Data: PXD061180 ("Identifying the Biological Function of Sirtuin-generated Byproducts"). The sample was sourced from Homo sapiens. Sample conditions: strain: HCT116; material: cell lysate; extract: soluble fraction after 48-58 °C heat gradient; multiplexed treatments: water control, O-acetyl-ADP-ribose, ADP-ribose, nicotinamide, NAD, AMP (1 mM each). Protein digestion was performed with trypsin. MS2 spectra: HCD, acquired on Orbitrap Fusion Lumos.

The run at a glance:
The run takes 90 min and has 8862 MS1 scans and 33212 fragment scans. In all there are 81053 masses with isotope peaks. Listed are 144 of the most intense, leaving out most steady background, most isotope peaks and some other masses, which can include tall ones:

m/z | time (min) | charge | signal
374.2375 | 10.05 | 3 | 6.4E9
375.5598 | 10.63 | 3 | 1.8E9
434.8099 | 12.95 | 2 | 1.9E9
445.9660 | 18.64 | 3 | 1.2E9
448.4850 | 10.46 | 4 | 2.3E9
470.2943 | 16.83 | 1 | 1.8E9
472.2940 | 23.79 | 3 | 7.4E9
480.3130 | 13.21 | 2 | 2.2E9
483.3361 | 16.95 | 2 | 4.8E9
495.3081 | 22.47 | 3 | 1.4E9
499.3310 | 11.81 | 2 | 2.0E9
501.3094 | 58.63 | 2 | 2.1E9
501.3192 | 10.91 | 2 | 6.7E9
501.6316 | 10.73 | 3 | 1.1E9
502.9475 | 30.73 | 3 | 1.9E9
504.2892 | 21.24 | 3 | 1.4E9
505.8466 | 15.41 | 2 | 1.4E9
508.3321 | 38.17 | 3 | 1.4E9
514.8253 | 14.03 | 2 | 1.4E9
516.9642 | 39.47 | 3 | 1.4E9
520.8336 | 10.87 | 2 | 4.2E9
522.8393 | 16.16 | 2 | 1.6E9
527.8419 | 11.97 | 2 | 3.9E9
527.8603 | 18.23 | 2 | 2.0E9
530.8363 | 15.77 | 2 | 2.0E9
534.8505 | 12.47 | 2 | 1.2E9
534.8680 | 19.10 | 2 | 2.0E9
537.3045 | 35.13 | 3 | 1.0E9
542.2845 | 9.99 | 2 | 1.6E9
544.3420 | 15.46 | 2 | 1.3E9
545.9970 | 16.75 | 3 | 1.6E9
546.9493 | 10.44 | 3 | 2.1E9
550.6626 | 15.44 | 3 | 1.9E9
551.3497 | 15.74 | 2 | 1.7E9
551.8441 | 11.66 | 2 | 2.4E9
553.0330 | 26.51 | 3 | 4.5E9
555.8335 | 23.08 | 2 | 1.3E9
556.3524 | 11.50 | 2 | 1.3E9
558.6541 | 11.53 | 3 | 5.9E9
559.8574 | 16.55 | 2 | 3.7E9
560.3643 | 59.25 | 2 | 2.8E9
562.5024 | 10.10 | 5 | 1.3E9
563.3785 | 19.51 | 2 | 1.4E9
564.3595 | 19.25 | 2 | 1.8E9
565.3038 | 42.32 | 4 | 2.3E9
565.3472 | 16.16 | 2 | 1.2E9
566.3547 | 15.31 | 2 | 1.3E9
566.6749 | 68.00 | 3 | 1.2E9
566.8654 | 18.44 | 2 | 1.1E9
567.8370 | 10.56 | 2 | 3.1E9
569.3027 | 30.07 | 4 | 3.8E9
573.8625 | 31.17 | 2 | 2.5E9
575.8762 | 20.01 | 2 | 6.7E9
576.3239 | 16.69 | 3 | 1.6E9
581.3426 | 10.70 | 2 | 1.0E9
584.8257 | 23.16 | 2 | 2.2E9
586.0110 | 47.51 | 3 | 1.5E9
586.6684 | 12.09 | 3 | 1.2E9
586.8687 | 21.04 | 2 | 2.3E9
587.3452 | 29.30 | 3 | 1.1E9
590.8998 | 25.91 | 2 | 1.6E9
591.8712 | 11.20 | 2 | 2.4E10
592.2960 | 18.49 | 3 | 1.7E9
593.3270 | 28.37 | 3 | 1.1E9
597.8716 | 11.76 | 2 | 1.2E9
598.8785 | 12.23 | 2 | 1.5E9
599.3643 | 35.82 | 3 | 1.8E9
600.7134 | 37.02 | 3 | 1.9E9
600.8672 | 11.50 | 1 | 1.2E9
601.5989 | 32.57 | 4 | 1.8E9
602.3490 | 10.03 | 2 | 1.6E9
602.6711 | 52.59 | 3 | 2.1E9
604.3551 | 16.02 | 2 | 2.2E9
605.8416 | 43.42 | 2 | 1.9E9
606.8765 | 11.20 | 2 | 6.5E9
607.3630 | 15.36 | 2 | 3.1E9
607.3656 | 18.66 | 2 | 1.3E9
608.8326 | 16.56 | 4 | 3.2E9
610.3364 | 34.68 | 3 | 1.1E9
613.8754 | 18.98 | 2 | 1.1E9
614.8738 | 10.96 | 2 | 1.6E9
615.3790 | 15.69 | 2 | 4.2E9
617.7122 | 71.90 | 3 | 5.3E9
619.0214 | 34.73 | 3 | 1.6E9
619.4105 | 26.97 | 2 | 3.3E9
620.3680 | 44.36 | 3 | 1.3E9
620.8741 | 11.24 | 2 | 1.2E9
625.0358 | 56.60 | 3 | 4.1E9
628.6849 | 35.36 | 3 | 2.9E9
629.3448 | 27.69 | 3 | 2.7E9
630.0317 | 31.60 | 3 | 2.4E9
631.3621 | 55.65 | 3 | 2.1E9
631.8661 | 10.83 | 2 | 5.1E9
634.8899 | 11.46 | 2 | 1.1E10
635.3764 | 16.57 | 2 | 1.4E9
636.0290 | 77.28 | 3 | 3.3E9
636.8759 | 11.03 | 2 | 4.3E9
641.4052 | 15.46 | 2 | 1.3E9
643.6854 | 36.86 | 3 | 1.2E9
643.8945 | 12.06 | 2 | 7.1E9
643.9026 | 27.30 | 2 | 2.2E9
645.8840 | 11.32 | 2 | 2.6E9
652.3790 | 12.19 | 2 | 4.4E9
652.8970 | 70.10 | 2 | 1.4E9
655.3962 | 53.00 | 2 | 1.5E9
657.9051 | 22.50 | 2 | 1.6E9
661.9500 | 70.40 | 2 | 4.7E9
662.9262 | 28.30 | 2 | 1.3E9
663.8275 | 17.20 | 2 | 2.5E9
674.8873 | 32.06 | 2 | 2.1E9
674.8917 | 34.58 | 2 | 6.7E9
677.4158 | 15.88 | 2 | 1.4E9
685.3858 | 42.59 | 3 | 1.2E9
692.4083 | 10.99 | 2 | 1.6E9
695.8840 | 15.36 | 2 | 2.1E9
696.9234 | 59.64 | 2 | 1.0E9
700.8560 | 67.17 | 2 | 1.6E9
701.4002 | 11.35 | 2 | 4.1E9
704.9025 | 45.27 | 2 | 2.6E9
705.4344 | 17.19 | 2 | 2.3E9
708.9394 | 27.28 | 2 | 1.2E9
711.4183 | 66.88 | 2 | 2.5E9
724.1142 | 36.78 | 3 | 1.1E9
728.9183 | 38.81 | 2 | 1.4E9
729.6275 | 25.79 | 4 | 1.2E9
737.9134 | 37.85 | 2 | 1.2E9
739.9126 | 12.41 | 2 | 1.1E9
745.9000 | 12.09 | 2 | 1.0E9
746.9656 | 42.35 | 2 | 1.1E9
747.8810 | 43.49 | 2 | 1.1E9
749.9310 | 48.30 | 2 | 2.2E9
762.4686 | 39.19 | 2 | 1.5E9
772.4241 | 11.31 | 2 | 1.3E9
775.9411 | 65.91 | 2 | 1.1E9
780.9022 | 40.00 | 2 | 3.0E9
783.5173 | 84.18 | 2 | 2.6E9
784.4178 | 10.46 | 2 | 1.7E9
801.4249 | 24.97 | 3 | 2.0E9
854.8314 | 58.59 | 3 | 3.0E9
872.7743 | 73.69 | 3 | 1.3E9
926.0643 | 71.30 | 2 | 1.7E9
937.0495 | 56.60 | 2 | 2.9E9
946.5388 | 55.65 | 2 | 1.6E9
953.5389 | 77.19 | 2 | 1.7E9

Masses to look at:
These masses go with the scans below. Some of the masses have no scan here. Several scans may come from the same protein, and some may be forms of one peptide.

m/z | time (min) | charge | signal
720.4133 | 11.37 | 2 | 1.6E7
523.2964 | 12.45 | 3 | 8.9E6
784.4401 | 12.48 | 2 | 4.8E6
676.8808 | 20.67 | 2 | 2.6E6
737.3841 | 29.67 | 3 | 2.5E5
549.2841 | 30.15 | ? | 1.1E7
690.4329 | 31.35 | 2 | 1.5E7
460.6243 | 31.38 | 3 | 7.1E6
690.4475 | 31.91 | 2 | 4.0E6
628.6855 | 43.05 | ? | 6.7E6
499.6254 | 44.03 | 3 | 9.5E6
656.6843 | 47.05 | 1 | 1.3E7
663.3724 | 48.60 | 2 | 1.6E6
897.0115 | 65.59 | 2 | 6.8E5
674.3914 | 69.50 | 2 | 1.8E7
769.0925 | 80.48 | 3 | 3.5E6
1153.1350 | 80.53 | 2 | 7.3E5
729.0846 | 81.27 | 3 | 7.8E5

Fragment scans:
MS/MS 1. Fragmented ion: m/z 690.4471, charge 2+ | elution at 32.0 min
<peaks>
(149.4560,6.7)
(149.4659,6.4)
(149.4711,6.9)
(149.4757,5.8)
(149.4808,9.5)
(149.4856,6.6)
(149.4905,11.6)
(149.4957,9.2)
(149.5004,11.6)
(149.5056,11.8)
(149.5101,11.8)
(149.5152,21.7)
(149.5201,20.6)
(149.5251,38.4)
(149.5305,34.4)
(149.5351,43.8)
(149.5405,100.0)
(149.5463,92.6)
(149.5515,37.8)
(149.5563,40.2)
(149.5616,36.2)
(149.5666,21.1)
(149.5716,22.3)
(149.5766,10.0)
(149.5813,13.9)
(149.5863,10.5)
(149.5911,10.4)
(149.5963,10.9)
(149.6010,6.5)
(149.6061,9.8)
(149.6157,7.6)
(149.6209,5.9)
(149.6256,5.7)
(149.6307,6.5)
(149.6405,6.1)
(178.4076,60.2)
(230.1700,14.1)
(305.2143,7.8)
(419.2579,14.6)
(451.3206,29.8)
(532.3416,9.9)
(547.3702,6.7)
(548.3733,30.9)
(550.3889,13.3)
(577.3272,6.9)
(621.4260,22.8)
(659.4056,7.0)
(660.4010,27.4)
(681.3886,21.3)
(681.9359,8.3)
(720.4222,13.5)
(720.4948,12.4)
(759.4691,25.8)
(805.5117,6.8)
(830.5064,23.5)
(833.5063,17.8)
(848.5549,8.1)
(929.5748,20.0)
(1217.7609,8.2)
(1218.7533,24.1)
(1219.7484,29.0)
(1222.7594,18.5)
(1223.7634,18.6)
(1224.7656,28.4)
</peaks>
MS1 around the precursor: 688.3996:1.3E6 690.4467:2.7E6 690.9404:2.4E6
Top candidate: (tmtpro)-NLQVAVK(tmtpro) (prob. 0.99)
Source protein: AP-1 complex subunit beta-1 (AP1B1, Q10567) (or a close relative)
Interpreted peaks: 451.3206 = y1, 550.3889 = y2, 621.4260 = y3, 720.4948 = y4, 848.5549 = y5, 419.2579 = b1, 532.3416 = b2, 660.4010 = b3, 759.4691 = b4, 830.5064 = b5, 929.5748 = b6, 681.9359 = precursor-NH3++, 305.2143 = cleaved tag

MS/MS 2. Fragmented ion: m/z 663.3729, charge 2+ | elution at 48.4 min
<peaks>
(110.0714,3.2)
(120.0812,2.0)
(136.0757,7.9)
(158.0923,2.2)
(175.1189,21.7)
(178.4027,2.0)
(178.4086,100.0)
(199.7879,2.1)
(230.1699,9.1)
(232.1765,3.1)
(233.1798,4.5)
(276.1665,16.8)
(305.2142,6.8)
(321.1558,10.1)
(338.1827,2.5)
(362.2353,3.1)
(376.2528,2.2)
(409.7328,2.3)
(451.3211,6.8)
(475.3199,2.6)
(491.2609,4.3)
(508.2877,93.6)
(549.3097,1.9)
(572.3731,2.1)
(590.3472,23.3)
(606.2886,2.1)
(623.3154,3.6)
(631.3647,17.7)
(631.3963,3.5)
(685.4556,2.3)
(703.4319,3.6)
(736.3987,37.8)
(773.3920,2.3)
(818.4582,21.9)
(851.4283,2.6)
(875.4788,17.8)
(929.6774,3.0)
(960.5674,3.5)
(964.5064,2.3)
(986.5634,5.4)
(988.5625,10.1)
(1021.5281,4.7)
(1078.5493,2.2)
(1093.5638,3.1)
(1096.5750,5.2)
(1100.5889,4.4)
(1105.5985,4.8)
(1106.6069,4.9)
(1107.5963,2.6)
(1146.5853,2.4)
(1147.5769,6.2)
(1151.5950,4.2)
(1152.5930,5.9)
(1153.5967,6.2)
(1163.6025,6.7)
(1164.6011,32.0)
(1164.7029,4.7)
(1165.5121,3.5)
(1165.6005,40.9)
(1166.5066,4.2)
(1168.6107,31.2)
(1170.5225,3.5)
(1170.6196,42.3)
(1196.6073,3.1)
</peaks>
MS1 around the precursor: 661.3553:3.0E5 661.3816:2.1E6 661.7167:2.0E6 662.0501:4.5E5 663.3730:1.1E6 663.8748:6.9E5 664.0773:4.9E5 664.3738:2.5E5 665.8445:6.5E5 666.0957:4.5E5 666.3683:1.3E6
Top candidate: (tmtpro)-GLDIDGIYR (prob. 0.85); or (tmtpro)-GLDIDGLYR (prob. 0.10)
Mass alone cannot separate the I and L versions.
Source protein: Rho GTPase-activating protein 12 (ARHGAP12, Q8IWW6) (or a close relative)
Interpreted peaks (best match): 175.1189 = y1, 338.1827 = y2, 508.2877 = y4, 623.3154 = y5, 736.3987 = y6, 851.4283 = y7, 964.5064 = y8, 362.2353 = b1, 475.3199 = b2, 590.3472 = b3, 703.4319 = b4, 818.4582 = b5, 875.4788 = b6, 988.5625 = b7, 158.0923 = y1-NH3, 321.1558 = y2-NH3, 491.2609 = y4-NH3, 606.2886 = y5-NH3, 960.5674 = a7, 136.0757 = immonium Y, 305.2142 = cleaved tag

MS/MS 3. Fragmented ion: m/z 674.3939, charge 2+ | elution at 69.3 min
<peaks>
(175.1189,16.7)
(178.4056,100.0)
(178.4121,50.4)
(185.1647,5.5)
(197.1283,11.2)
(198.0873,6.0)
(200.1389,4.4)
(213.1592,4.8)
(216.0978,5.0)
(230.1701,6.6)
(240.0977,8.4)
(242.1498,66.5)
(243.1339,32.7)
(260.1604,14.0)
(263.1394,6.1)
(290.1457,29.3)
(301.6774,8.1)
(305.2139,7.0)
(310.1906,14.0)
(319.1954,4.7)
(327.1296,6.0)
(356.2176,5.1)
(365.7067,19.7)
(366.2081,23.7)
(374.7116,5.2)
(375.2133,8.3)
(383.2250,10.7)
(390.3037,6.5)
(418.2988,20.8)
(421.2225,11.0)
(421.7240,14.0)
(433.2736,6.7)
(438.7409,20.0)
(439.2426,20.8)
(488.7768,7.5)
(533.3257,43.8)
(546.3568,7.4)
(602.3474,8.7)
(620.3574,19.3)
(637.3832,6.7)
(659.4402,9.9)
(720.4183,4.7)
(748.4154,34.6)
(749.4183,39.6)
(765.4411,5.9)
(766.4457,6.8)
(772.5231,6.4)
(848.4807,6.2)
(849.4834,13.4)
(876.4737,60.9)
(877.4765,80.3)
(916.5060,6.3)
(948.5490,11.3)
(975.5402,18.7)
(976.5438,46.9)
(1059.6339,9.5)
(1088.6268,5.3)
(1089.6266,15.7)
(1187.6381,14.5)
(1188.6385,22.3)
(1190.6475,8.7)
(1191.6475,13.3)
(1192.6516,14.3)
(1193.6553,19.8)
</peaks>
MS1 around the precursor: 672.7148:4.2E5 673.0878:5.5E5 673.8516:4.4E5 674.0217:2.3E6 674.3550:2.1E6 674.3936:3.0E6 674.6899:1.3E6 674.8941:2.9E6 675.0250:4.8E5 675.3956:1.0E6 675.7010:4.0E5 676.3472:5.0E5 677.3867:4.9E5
Top candidate: (tmtpro)-LDSQQVLQL (prob. 0.99)
Source protein: BLOC-1-related complex subunit 5 (BORCS5, Q969J3)
Interpreted peaks: 260.1604 = y2, 418.2988 = b1, 533.3257 = b2, 620.3574 = b3, 748.4154 = b4, 876.4737 = b5, 975.5402 = b6, 1088.6268 = b7, 242.1498 = y2-H2O, 243.1339 = y2-NH3, 356.2176 = y3-NH3, 602.3474 = b3-H2O, 390.3037 = a1, 720.4183 = a4, 848.4807 = a5, 305.2139 = cleaved tag

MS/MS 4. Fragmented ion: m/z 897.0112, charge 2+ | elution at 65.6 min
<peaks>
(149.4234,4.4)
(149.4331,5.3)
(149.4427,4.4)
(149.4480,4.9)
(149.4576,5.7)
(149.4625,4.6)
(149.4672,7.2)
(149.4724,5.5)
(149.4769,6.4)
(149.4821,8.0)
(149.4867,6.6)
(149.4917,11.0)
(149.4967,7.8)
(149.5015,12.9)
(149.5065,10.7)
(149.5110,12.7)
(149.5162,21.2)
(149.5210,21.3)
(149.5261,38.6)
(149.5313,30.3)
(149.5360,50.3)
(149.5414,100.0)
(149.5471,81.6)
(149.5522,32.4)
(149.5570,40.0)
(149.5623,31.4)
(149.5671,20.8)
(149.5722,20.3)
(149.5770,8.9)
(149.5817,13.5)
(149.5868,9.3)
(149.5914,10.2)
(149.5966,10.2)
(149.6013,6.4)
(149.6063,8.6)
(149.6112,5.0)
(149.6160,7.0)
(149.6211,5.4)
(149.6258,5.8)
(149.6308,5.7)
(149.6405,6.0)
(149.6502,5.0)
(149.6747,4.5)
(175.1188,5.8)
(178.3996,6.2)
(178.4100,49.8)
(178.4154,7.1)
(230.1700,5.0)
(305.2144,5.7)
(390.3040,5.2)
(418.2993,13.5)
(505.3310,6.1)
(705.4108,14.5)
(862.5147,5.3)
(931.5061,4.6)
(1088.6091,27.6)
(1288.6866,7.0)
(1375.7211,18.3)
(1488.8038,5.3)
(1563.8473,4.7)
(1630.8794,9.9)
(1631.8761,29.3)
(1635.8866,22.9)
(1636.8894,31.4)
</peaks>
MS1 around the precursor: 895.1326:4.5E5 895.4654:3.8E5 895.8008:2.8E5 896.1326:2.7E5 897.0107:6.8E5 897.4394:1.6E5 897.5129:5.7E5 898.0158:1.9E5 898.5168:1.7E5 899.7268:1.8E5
Top candidate: (tmtpro)-LSAEPELQYVALR (prob. 0.70); or another sequence or form (prob. 0.30)
Source protein: AP-1 complex subunit beta-1 (AP1B1, Q10567), if the peptide is right
Interpreted peaks: 175.1188 = y1, 862.5147 = y7, 1088.6091 = y9, 1288.6866 = y11, 1375.7211 = y12, 418.2993 = b1, 505.3310 = b2, 705.4108 = b4, 931.5061 = b6, 1488.8038 = b11-NH3, 390.3040 = a1, 305.2144 = cleaved tag

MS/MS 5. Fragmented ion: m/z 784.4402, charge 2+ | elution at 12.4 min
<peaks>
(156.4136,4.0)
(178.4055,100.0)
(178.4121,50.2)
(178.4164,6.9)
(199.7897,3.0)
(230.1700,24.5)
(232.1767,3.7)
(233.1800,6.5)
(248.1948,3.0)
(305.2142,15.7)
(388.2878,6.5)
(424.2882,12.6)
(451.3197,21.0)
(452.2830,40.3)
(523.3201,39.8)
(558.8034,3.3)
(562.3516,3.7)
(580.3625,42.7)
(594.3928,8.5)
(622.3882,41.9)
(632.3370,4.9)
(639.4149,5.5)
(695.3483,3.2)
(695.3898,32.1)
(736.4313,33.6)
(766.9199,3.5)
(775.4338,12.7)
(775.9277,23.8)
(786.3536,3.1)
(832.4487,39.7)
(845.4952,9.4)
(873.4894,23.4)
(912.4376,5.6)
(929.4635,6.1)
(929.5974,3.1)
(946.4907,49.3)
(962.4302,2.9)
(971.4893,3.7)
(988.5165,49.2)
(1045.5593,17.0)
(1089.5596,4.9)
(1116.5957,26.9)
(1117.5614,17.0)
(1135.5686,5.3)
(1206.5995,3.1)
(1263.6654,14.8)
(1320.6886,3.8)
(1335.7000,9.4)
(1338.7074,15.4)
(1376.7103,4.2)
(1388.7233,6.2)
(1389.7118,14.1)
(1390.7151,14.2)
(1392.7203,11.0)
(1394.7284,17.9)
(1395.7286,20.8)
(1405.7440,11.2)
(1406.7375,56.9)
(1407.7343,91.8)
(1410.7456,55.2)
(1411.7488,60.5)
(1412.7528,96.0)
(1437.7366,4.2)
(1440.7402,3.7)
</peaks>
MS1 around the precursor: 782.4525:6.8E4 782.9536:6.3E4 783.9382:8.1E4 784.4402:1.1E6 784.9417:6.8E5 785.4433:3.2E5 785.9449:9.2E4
Top candidate: (tmtpro)-FAVNHDEK(tmtpro) (prob. 0.99)
Source protein: Rho GTPase-activating protein 12 (ARHGAP12, Q8IWW6)
Interpreted peaks: 451.3197 = y1, 580.3625 = y2, 695.3898 = y3, 832.4487 = y4, 946.4907 = y5, 1045.5593 = y6, 1116.5957 = y7, 558.8034 = y7++, 452.2830 = b1, 523.3201 = b2, 622.3882 = b3, 736.4313 = b4, 873.4894 = b5, 988.5165 = b6, 1117.5614 = b7, 562.3516 = y2-H2O, 929.4635 = y5-NH3, 971.4893 = b6-NH3, 424.2882 = a1, 594.3928 = a3, 845.4952 = a5, 1089.5596 = a7, 775.4338 = precursor-H2O++, 775.9277 = precursor-NH3++, 305.2142 = cleaved tag

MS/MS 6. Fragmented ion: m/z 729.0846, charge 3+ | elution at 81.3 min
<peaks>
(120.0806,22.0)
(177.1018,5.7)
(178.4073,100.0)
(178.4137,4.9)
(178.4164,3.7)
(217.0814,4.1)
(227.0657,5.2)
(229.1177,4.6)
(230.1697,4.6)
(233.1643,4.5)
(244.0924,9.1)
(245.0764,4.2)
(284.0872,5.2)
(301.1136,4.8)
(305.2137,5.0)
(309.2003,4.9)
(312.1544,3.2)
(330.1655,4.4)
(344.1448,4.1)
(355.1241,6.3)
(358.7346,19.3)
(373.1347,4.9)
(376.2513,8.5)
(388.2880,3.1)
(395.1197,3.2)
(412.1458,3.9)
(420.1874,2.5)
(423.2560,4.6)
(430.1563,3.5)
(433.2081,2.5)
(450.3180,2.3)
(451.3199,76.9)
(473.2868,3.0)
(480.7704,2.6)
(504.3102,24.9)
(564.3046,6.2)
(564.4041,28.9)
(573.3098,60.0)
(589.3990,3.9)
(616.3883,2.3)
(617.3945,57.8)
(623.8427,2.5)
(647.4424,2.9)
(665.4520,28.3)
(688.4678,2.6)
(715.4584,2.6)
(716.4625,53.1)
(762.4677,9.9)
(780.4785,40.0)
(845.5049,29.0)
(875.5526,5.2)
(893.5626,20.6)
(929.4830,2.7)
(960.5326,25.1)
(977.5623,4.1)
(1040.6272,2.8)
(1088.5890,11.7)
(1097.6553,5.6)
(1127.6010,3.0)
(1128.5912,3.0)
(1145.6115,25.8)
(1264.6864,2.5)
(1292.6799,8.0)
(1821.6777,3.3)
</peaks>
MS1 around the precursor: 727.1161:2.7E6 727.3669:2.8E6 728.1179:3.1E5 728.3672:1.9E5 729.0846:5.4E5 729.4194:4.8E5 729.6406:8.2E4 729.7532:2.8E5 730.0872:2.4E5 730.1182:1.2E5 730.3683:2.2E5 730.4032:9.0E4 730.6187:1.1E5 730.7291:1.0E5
Top candidate: (tmtpro)-AQLVEDQGFLDTLK(tmtpro) (prob. 0.99)
Source protein: AP-1 complex subunit beta-1 (AP1B1, Q10567)
Interpreted peaks: 451.3199 = y1, 564.4041 = y2, 665.4520 = y3, 780.4785 = y4, 893.5626 = y5, 1040.6272 = y6, 1097.6553 = y7, 376.2513 = b1, 504.3102 = b2, 617.3945 = b3, 716.4625 = b4, 845.5049 = b5, 960.5326 = b6, 1088.5890 = b7, 1145.6115 = b8, 1292.6799 = b9, 647.4424 = y3-H2O, 762.4677 = y4-H2O, 875.5526 = y5-H2O, 1127.6010 = b8-H2O, 1128.5912 = b8-NH3, 589.3990 = a3, 688.4678 = a4, 1264.6864 = a9, 217.0814 = int. DT, 227.0657 = int. ED-H2O, 229.1177 = int. VE, 244.0924 = int. DQ, 245.0764 = int. ED, 301.1136 = int. DQG, 312.1544 = int. LDT-H2O, 330.1655 = int. LDT, 344.1448 = int. VED, 355.1241 = int. EDQ-H2O, 373.1347 = int. EDQ, 430.1563 = int. EDQG, 433.2081 = int. GFLD, 120.0806 = immonium F, 305.2137 = cleaved tag

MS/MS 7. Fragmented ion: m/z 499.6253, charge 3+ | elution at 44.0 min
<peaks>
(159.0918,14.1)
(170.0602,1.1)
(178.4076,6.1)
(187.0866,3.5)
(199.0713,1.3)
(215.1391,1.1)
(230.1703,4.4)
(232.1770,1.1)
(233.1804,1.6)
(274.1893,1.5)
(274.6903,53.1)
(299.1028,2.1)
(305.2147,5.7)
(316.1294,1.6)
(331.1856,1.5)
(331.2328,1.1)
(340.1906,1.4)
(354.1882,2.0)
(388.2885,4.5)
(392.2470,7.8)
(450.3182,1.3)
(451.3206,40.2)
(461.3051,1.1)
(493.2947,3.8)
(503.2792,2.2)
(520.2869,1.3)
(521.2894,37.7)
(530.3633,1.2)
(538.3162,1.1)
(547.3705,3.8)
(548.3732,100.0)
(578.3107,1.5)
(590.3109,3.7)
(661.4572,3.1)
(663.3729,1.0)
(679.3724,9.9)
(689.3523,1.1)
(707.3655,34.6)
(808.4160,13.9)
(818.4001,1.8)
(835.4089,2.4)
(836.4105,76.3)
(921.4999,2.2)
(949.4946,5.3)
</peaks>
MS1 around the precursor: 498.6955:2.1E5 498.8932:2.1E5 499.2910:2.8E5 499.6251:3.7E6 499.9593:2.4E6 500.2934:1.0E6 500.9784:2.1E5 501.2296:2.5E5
Top candidate: (tmtpro)-SEWELPK(tmtpro) (prob. 0.99)
Source protein: Rho GTPase-activating protein 12 (ARHGAP12, Q8IWW6)
Interpreted peaks: 451.3206 = y1, 548.3732 = y2, 274.6903 = y2++, 661.4572 = y3, 331.2328 = y3++, 392.2470 = b1, 521.2894 = b2, 707.3655 = b3, 836.4105 = b4, 949.4946 = b5, 530.3633 = y2-H2O, 503.2792 = b2-H2O, 689.3523 = b3-H2O, 818.4001 = b4-H2O, 493.2947 = a2, 679.3724 = a3, 808.4160 = a4, 921.4999 = a5, 316.1294 = int. EW, 159.0918 = immonium W, 305.2147 = cleaved tag

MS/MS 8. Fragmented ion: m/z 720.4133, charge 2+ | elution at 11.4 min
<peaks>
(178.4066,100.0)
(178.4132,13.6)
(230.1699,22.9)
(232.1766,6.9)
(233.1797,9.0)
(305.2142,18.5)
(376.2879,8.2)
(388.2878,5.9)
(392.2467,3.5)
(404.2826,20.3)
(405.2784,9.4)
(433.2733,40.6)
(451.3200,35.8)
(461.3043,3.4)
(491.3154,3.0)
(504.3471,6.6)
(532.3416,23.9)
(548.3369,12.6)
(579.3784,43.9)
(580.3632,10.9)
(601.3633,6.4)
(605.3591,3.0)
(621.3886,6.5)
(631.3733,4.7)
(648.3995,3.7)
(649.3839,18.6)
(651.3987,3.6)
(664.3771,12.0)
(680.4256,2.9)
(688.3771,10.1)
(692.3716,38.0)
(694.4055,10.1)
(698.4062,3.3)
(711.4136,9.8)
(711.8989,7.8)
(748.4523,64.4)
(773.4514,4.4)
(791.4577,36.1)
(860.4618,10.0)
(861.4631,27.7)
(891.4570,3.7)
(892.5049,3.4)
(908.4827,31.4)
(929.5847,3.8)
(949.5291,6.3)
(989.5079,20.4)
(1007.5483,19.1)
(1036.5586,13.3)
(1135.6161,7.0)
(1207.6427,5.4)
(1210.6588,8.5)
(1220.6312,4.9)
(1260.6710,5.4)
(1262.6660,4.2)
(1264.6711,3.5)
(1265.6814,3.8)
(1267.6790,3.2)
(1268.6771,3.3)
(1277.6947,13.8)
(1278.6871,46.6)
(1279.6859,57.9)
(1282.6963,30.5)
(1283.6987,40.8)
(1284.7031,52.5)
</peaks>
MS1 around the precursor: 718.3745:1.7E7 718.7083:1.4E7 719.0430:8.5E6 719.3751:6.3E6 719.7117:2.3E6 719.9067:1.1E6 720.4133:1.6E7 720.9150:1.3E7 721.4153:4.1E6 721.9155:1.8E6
Top candidate: (tmtpro)-QVC(cam)PAEK(tmtpro) (prob. 0.99)
Source protein: Low-density lipoprotein receptor-related protein 8 (LRP8, Q14114)
Interpreted peaks: 451.3200 = y1, 580.3632 = y2, 651.3987 = y3, 748.4523 = y4, 908.4827 = y5, 1007.5483 = y6, 433.2733 = b1, 532.3416 = b2, 692.3716 = b3, 860.4618 = b5, 989.5079 = b6, 891.4570 = y5-NH3, 405.2784 = a1, 504.3471 = a2, 664.3771 = a3, 711.4136 = precursor-H2O++, 711.8989 = precursor-NH3++, 305.2142 = cleaved tag

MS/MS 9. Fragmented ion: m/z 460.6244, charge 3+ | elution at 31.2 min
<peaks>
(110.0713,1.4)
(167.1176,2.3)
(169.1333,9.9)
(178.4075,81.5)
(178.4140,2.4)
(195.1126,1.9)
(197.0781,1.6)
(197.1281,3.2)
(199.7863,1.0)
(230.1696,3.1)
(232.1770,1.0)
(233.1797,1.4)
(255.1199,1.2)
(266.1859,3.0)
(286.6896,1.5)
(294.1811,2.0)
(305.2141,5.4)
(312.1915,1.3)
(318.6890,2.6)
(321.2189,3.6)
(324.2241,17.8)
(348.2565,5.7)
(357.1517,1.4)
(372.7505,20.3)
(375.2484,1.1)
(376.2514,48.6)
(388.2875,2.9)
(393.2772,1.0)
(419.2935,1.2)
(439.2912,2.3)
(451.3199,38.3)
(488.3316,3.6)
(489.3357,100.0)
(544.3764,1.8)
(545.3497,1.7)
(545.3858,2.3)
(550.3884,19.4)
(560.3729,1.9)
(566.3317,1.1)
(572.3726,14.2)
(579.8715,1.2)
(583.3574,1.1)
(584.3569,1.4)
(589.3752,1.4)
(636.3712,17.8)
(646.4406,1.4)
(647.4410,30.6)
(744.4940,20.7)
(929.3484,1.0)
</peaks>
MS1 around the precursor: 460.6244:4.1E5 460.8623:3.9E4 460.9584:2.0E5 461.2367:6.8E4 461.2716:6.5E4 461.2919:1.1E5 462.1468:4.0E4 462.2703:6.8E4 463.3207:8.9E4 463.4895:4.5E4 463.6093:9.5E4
Top candidate: (tmtpro)-ALM(ox)PPVK(tmtpro) (prob. 0.99)
Source protein: Rho GTPase-activating protein 12 (ARHGAP12, Q8IWW6)
Interpreted peaks: 451.3199 = y1, 550.3884 = y2, 647.4410 = y3, 324.2241 = y3++, 744.4940 = y4, 372.7505 = y4++, 376.2514 = b1, 489.3357 = b2, 636.3712 = b3, 572.3726 = b3-CH4SO, 348.2565 = a1, 439.2912 = precursor-CH4SO+++, 167.1176 = int. PP-CO, 169.1333 = int. PV-CO, 195.1126 = int. PP, 197.1281 = int. PV, 294.1811 = int. PPV, 305.2141 = cleaved tag

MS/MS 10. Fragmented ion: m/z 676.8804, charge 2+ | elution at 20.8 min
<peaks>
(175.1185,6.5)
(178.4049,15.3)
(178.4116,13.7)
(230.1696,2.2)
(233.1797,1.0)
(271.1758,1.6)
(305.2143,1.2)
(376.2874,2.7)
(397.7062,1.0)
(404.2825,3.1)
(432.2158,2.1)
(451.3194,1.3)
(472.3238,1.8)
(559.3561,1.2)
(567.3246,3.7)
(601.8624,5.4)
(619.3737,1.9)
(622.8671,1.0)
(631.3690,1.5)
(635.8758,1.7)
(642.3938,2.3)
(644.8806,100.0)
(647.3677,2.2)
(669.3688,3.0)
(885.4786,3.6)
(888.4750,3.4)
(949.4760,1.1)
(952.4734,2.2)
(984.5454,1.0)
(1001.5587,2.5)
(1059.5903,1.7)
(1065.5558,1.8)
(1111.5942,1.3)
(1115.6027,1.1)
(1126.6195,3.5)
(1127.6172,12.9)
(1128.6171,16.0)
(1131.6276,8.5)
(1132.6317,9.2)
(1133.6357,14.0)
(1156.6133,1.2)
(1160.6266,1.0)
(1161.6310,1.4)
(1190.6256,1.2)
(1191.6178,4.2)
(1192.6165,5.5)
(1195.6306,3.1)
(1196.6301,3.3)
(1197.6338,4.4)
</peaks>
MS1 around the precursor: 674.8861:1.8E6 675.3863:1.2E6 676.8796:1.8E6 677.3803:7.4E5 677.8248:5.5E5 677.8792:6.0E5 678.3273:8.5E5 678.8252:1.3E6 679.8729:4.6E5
Top candidate: (tmtpro)-VNEM(ox)SAILR (prob. 0.90)
Source protein: BLOC-1-related complex subunit 5 (BORCS5, Q969J3)
Interpreted peaks: 175.1185 = y1, 472.3238 = y4, 559.3561 = y5, 949.4760 = y8, 404.2825 = b1, 647.3677 = b3, 952.4734 = b6, 1065.5558 = b7, 271.1758 = y2-NH3, 642.3938 = y6-CH4SO, 885.4786 = y8-CH4SO, 888.4750 = b6-CH4SO, 1001.5587 = b7-CH4SO, 1160.6266 = b8-H2O, 376.2874 = a1, 619.3737 = a3, 644.8806 = precursor-CH4SO++, 305.2143 = cleaved tag, 1161.6310 = b8-H2O iso1

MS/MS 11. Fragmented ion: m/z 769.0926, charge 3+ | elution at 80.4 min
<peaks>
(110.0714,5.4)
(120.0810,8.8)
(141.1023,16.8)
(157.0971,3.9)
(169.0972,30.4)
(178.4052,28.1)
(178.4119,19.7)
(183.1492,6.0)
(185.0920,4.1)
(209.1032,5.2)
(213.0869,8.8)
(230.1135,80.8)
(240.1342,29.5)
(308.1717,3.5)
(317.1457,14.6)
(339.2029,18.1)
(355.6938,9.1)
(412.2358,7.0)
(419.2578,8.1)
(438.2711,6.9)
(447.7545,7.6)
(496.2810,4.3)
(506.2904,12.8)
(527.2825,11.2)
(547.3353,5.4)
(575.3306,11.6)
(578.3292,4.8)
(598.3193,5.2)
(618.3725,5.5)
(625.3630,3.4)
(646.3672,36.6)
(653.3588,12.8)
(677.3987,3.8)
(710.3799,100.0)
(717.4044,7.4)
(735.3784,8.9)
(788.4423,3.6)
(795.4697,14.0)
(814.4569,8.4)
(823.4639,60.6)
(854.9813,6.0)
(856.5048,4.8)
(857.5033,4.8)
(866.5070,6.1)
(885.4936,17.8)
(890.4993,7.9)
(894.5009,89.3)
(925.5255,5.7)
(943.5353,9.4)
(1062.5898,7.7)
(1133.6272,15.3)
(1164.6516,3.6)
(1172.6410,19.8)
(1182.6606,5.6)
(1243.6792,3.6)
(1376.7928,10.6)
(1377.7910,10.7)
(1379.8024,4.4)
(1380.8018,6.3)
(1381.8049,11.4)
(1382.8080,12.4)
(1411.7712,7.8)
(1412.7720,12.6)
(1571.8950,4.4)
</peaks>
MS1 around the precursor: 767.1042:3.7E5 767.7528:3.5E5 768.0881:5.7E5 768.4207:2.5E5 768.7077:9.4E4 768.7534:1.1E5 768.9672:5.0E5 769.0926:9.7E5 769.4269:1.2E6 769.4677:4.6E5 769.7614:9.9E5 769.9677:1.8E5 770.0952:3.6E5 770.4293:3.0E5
Top candidate: (tmtpro)-NSFGLAPAAPLQVHAPLSPN (prob. 0.99)
Source protein: AP-1 complex subunit beta-1 (AP1B1, Q10567)
Interpreted peaks: 230.1135 = y2, 317.1457 = y3, 527.2825 = y5, 598.3193 = y6, 735.3784 = y7, 1172.6410 = y11, 1243.6792 = y12, 1411.7712 = y14, 419.2578 = b1, 506.2904 = b2, 653.3588 = b3, 710.3799 = b4, 823.4639 = b5, 894.5009 = b6, 1062.5898 = b8, 1133.6272 = b9, 213.0869 = y2-NH3, 625.3630 = a3, 795.4697 = a5, 866.5070 = a6, 141.1023 = int. AP-CO, 157.0971 = int. SP-CO, 169.0972 = int. AP, 185.0920 = int. SP, 209.1032 = int. HA, 240.1342 = int. APA, 308.1717 = int. VHA, 339.2029 = int. PLQ, 438.2711 = int. PLQV, 575.3306 = int. PLQVH, 578.3292 = int. PAAPLQ, 646.3672 = int. PLQVHA, 110.0714 = immonium H, 120.0810 = immonium F, 1412.7720 = y14 iso1

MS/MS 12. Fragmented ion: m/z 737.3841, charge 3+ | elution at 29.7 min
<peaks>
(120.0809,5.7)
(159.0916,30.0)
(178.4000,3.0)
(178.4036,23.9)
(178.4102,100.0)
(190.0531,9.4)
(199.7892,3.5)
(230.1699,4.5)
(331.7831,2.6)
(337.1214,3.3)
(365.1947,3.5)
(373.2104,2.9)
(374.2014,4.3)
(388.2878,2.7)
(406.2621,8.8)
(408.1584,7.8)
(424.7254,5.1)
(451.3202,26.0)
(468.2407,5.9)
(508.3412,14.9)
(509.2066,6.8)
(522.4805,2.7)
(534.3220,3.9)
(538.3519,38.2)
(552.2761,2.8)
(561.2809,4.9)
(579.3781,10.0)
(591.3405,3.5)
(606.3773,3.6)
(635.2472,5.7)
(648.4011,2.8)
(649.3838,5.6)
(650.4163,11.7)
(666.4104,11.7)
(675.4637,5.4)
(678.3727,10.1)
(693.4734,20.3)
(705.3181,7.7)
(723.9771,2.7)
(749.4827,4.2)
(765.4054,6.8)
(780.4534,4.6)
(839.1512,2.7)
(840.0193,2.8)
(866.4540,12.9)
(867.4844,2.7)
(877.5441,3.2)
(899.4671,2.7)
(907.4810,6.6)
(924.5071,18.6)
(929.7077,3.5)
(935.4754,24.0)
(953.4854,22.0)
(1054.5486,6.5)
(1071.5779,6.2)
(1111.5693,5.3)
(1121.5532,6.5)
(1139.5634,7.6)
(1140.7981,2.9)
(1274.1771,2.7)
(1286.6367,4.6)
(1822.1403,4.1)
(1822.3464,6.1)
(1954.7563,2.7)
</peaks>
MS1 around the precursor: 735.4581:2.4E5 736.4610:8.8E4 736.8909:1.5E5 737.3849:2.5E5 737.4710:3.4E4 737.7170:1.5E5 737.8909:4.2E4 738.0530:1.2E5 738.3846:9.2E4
Top candidate: (tmtpro)-TQGSSTSWFGSNQSK(tmtpro) (prob. 0.99)
Source protein: Rho GTPase-activating protein 12 (ARHGAP12, Q8IWW6)
Interpreted peaks: 451.3202 = y1, 538.3519 = y2, 666.4104 = y3, 780.4534 = y4, 867.4844 = y5, 924.5071 = y6, 1071.5779 = y7, 406.2621 = b1, 534.3220 = b2, 591.3405 = b3, 678.3727 = b4, 765.4054 = b5, 866.4540 = b6, 953.4854 = b7, 1139.5634 = b8, 1286.6367 = b9, 648.4011 = y3-H2O, 649.3838 = y3-NH3, 907.4810 = y6-NH3, 1054.5486 = y7-NH3, 935.4754 = b7-H2O, 1121.5532 = b8-H2O, 1111.5693 = a8, 120.0809 = immonium F, 159.0916 = immonium W

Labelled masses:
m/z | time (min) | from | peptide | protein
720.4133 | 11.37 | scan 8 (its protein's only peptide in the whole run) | (tmtpro)-QVC(cam)PAEK(tmtpro) | LRP8 (rests on one peptide)
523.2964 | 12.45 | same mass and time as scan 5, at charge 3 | (tmtpro)-FAVNHDEK(tmtpro) | ARHGAP12
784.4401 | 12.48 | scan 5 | (tmtpro)-FAVNHDEK(tmtpro) | ARHGAP12
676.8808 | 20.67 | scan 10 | (tmtpro)-VNEM(ox)SAILR | BORCS5
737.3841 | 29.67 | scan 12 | (tmtpro)-TQGSSTSWFGSNQSK(tmtpro) | ARHGAP12
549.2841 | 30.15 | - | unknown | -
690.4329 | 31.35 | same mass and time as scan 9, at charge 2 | (tmtpro)-ALM(ox)PPVK(tmtpro) | ARHGAP12
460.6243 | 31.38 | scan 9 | (tmtpro)-ALM(ox)PPVK(tmtpro) | ARHGAP12
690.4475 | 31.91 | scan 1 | (tmtpro)-NLQVAVK(tmtpro) | AP1B1 (or a close relative)
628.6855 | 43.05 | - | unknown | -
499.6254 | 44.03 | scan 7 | (tmtpro)-SEWELPK(tmtpro) | ARHGAP12
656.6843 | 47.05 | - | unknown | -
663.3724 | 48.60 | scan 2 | (tmtpro)-GLDIDGIYR | ARHGAP12 (or a close relative)
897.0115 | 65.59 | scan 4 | (tmtpro)-LSAEPELQYVALR (uncertain) | AP1B1, if the peptide is right
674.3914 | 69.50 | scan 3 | (tmtpro)-LDSQQVLQL | BORCS5
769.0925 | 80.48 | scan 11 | (tmtpro)-NSFGLAPAAPLQVHAPLSPN | AP1B1
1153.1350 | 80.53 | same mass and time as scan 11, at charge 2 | (tmtpro)-NSFGLAPAAPLQVHAPLSPN | AP1B1
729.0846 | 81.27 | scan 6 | (tmtpro)-AQLVEDQGFLDTLK(tmtpro) | AP1B1

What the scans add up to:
- Scans 1, 6 and 11: 3 peptides of AP-1 complex subunit beta-1 (AP1B1, Q10567). These scans cover residues 153-166, 769-788 and 811-817 of its 949 residues. 1 of the peptides could also come from a close relative. Scan 4 may belong here too.
- Scans 2, 5, 7, 9 and 12: 5 peptides of Rho GTPase-activating protein 12 (ARHGAP12, Q8IWW6). These scans cover residues 76-82, 384-390, 503-517, 684-692 and 705-712 of its 846 residues. 1 of the peptides could also come from a close relative.
- Scans 3 and 10: 2 peptides of BLOC-1-related complex subunit 5 (BORCS5, Q969J3). These scans cover residues 84-92 and 149-157 of its 196 residues.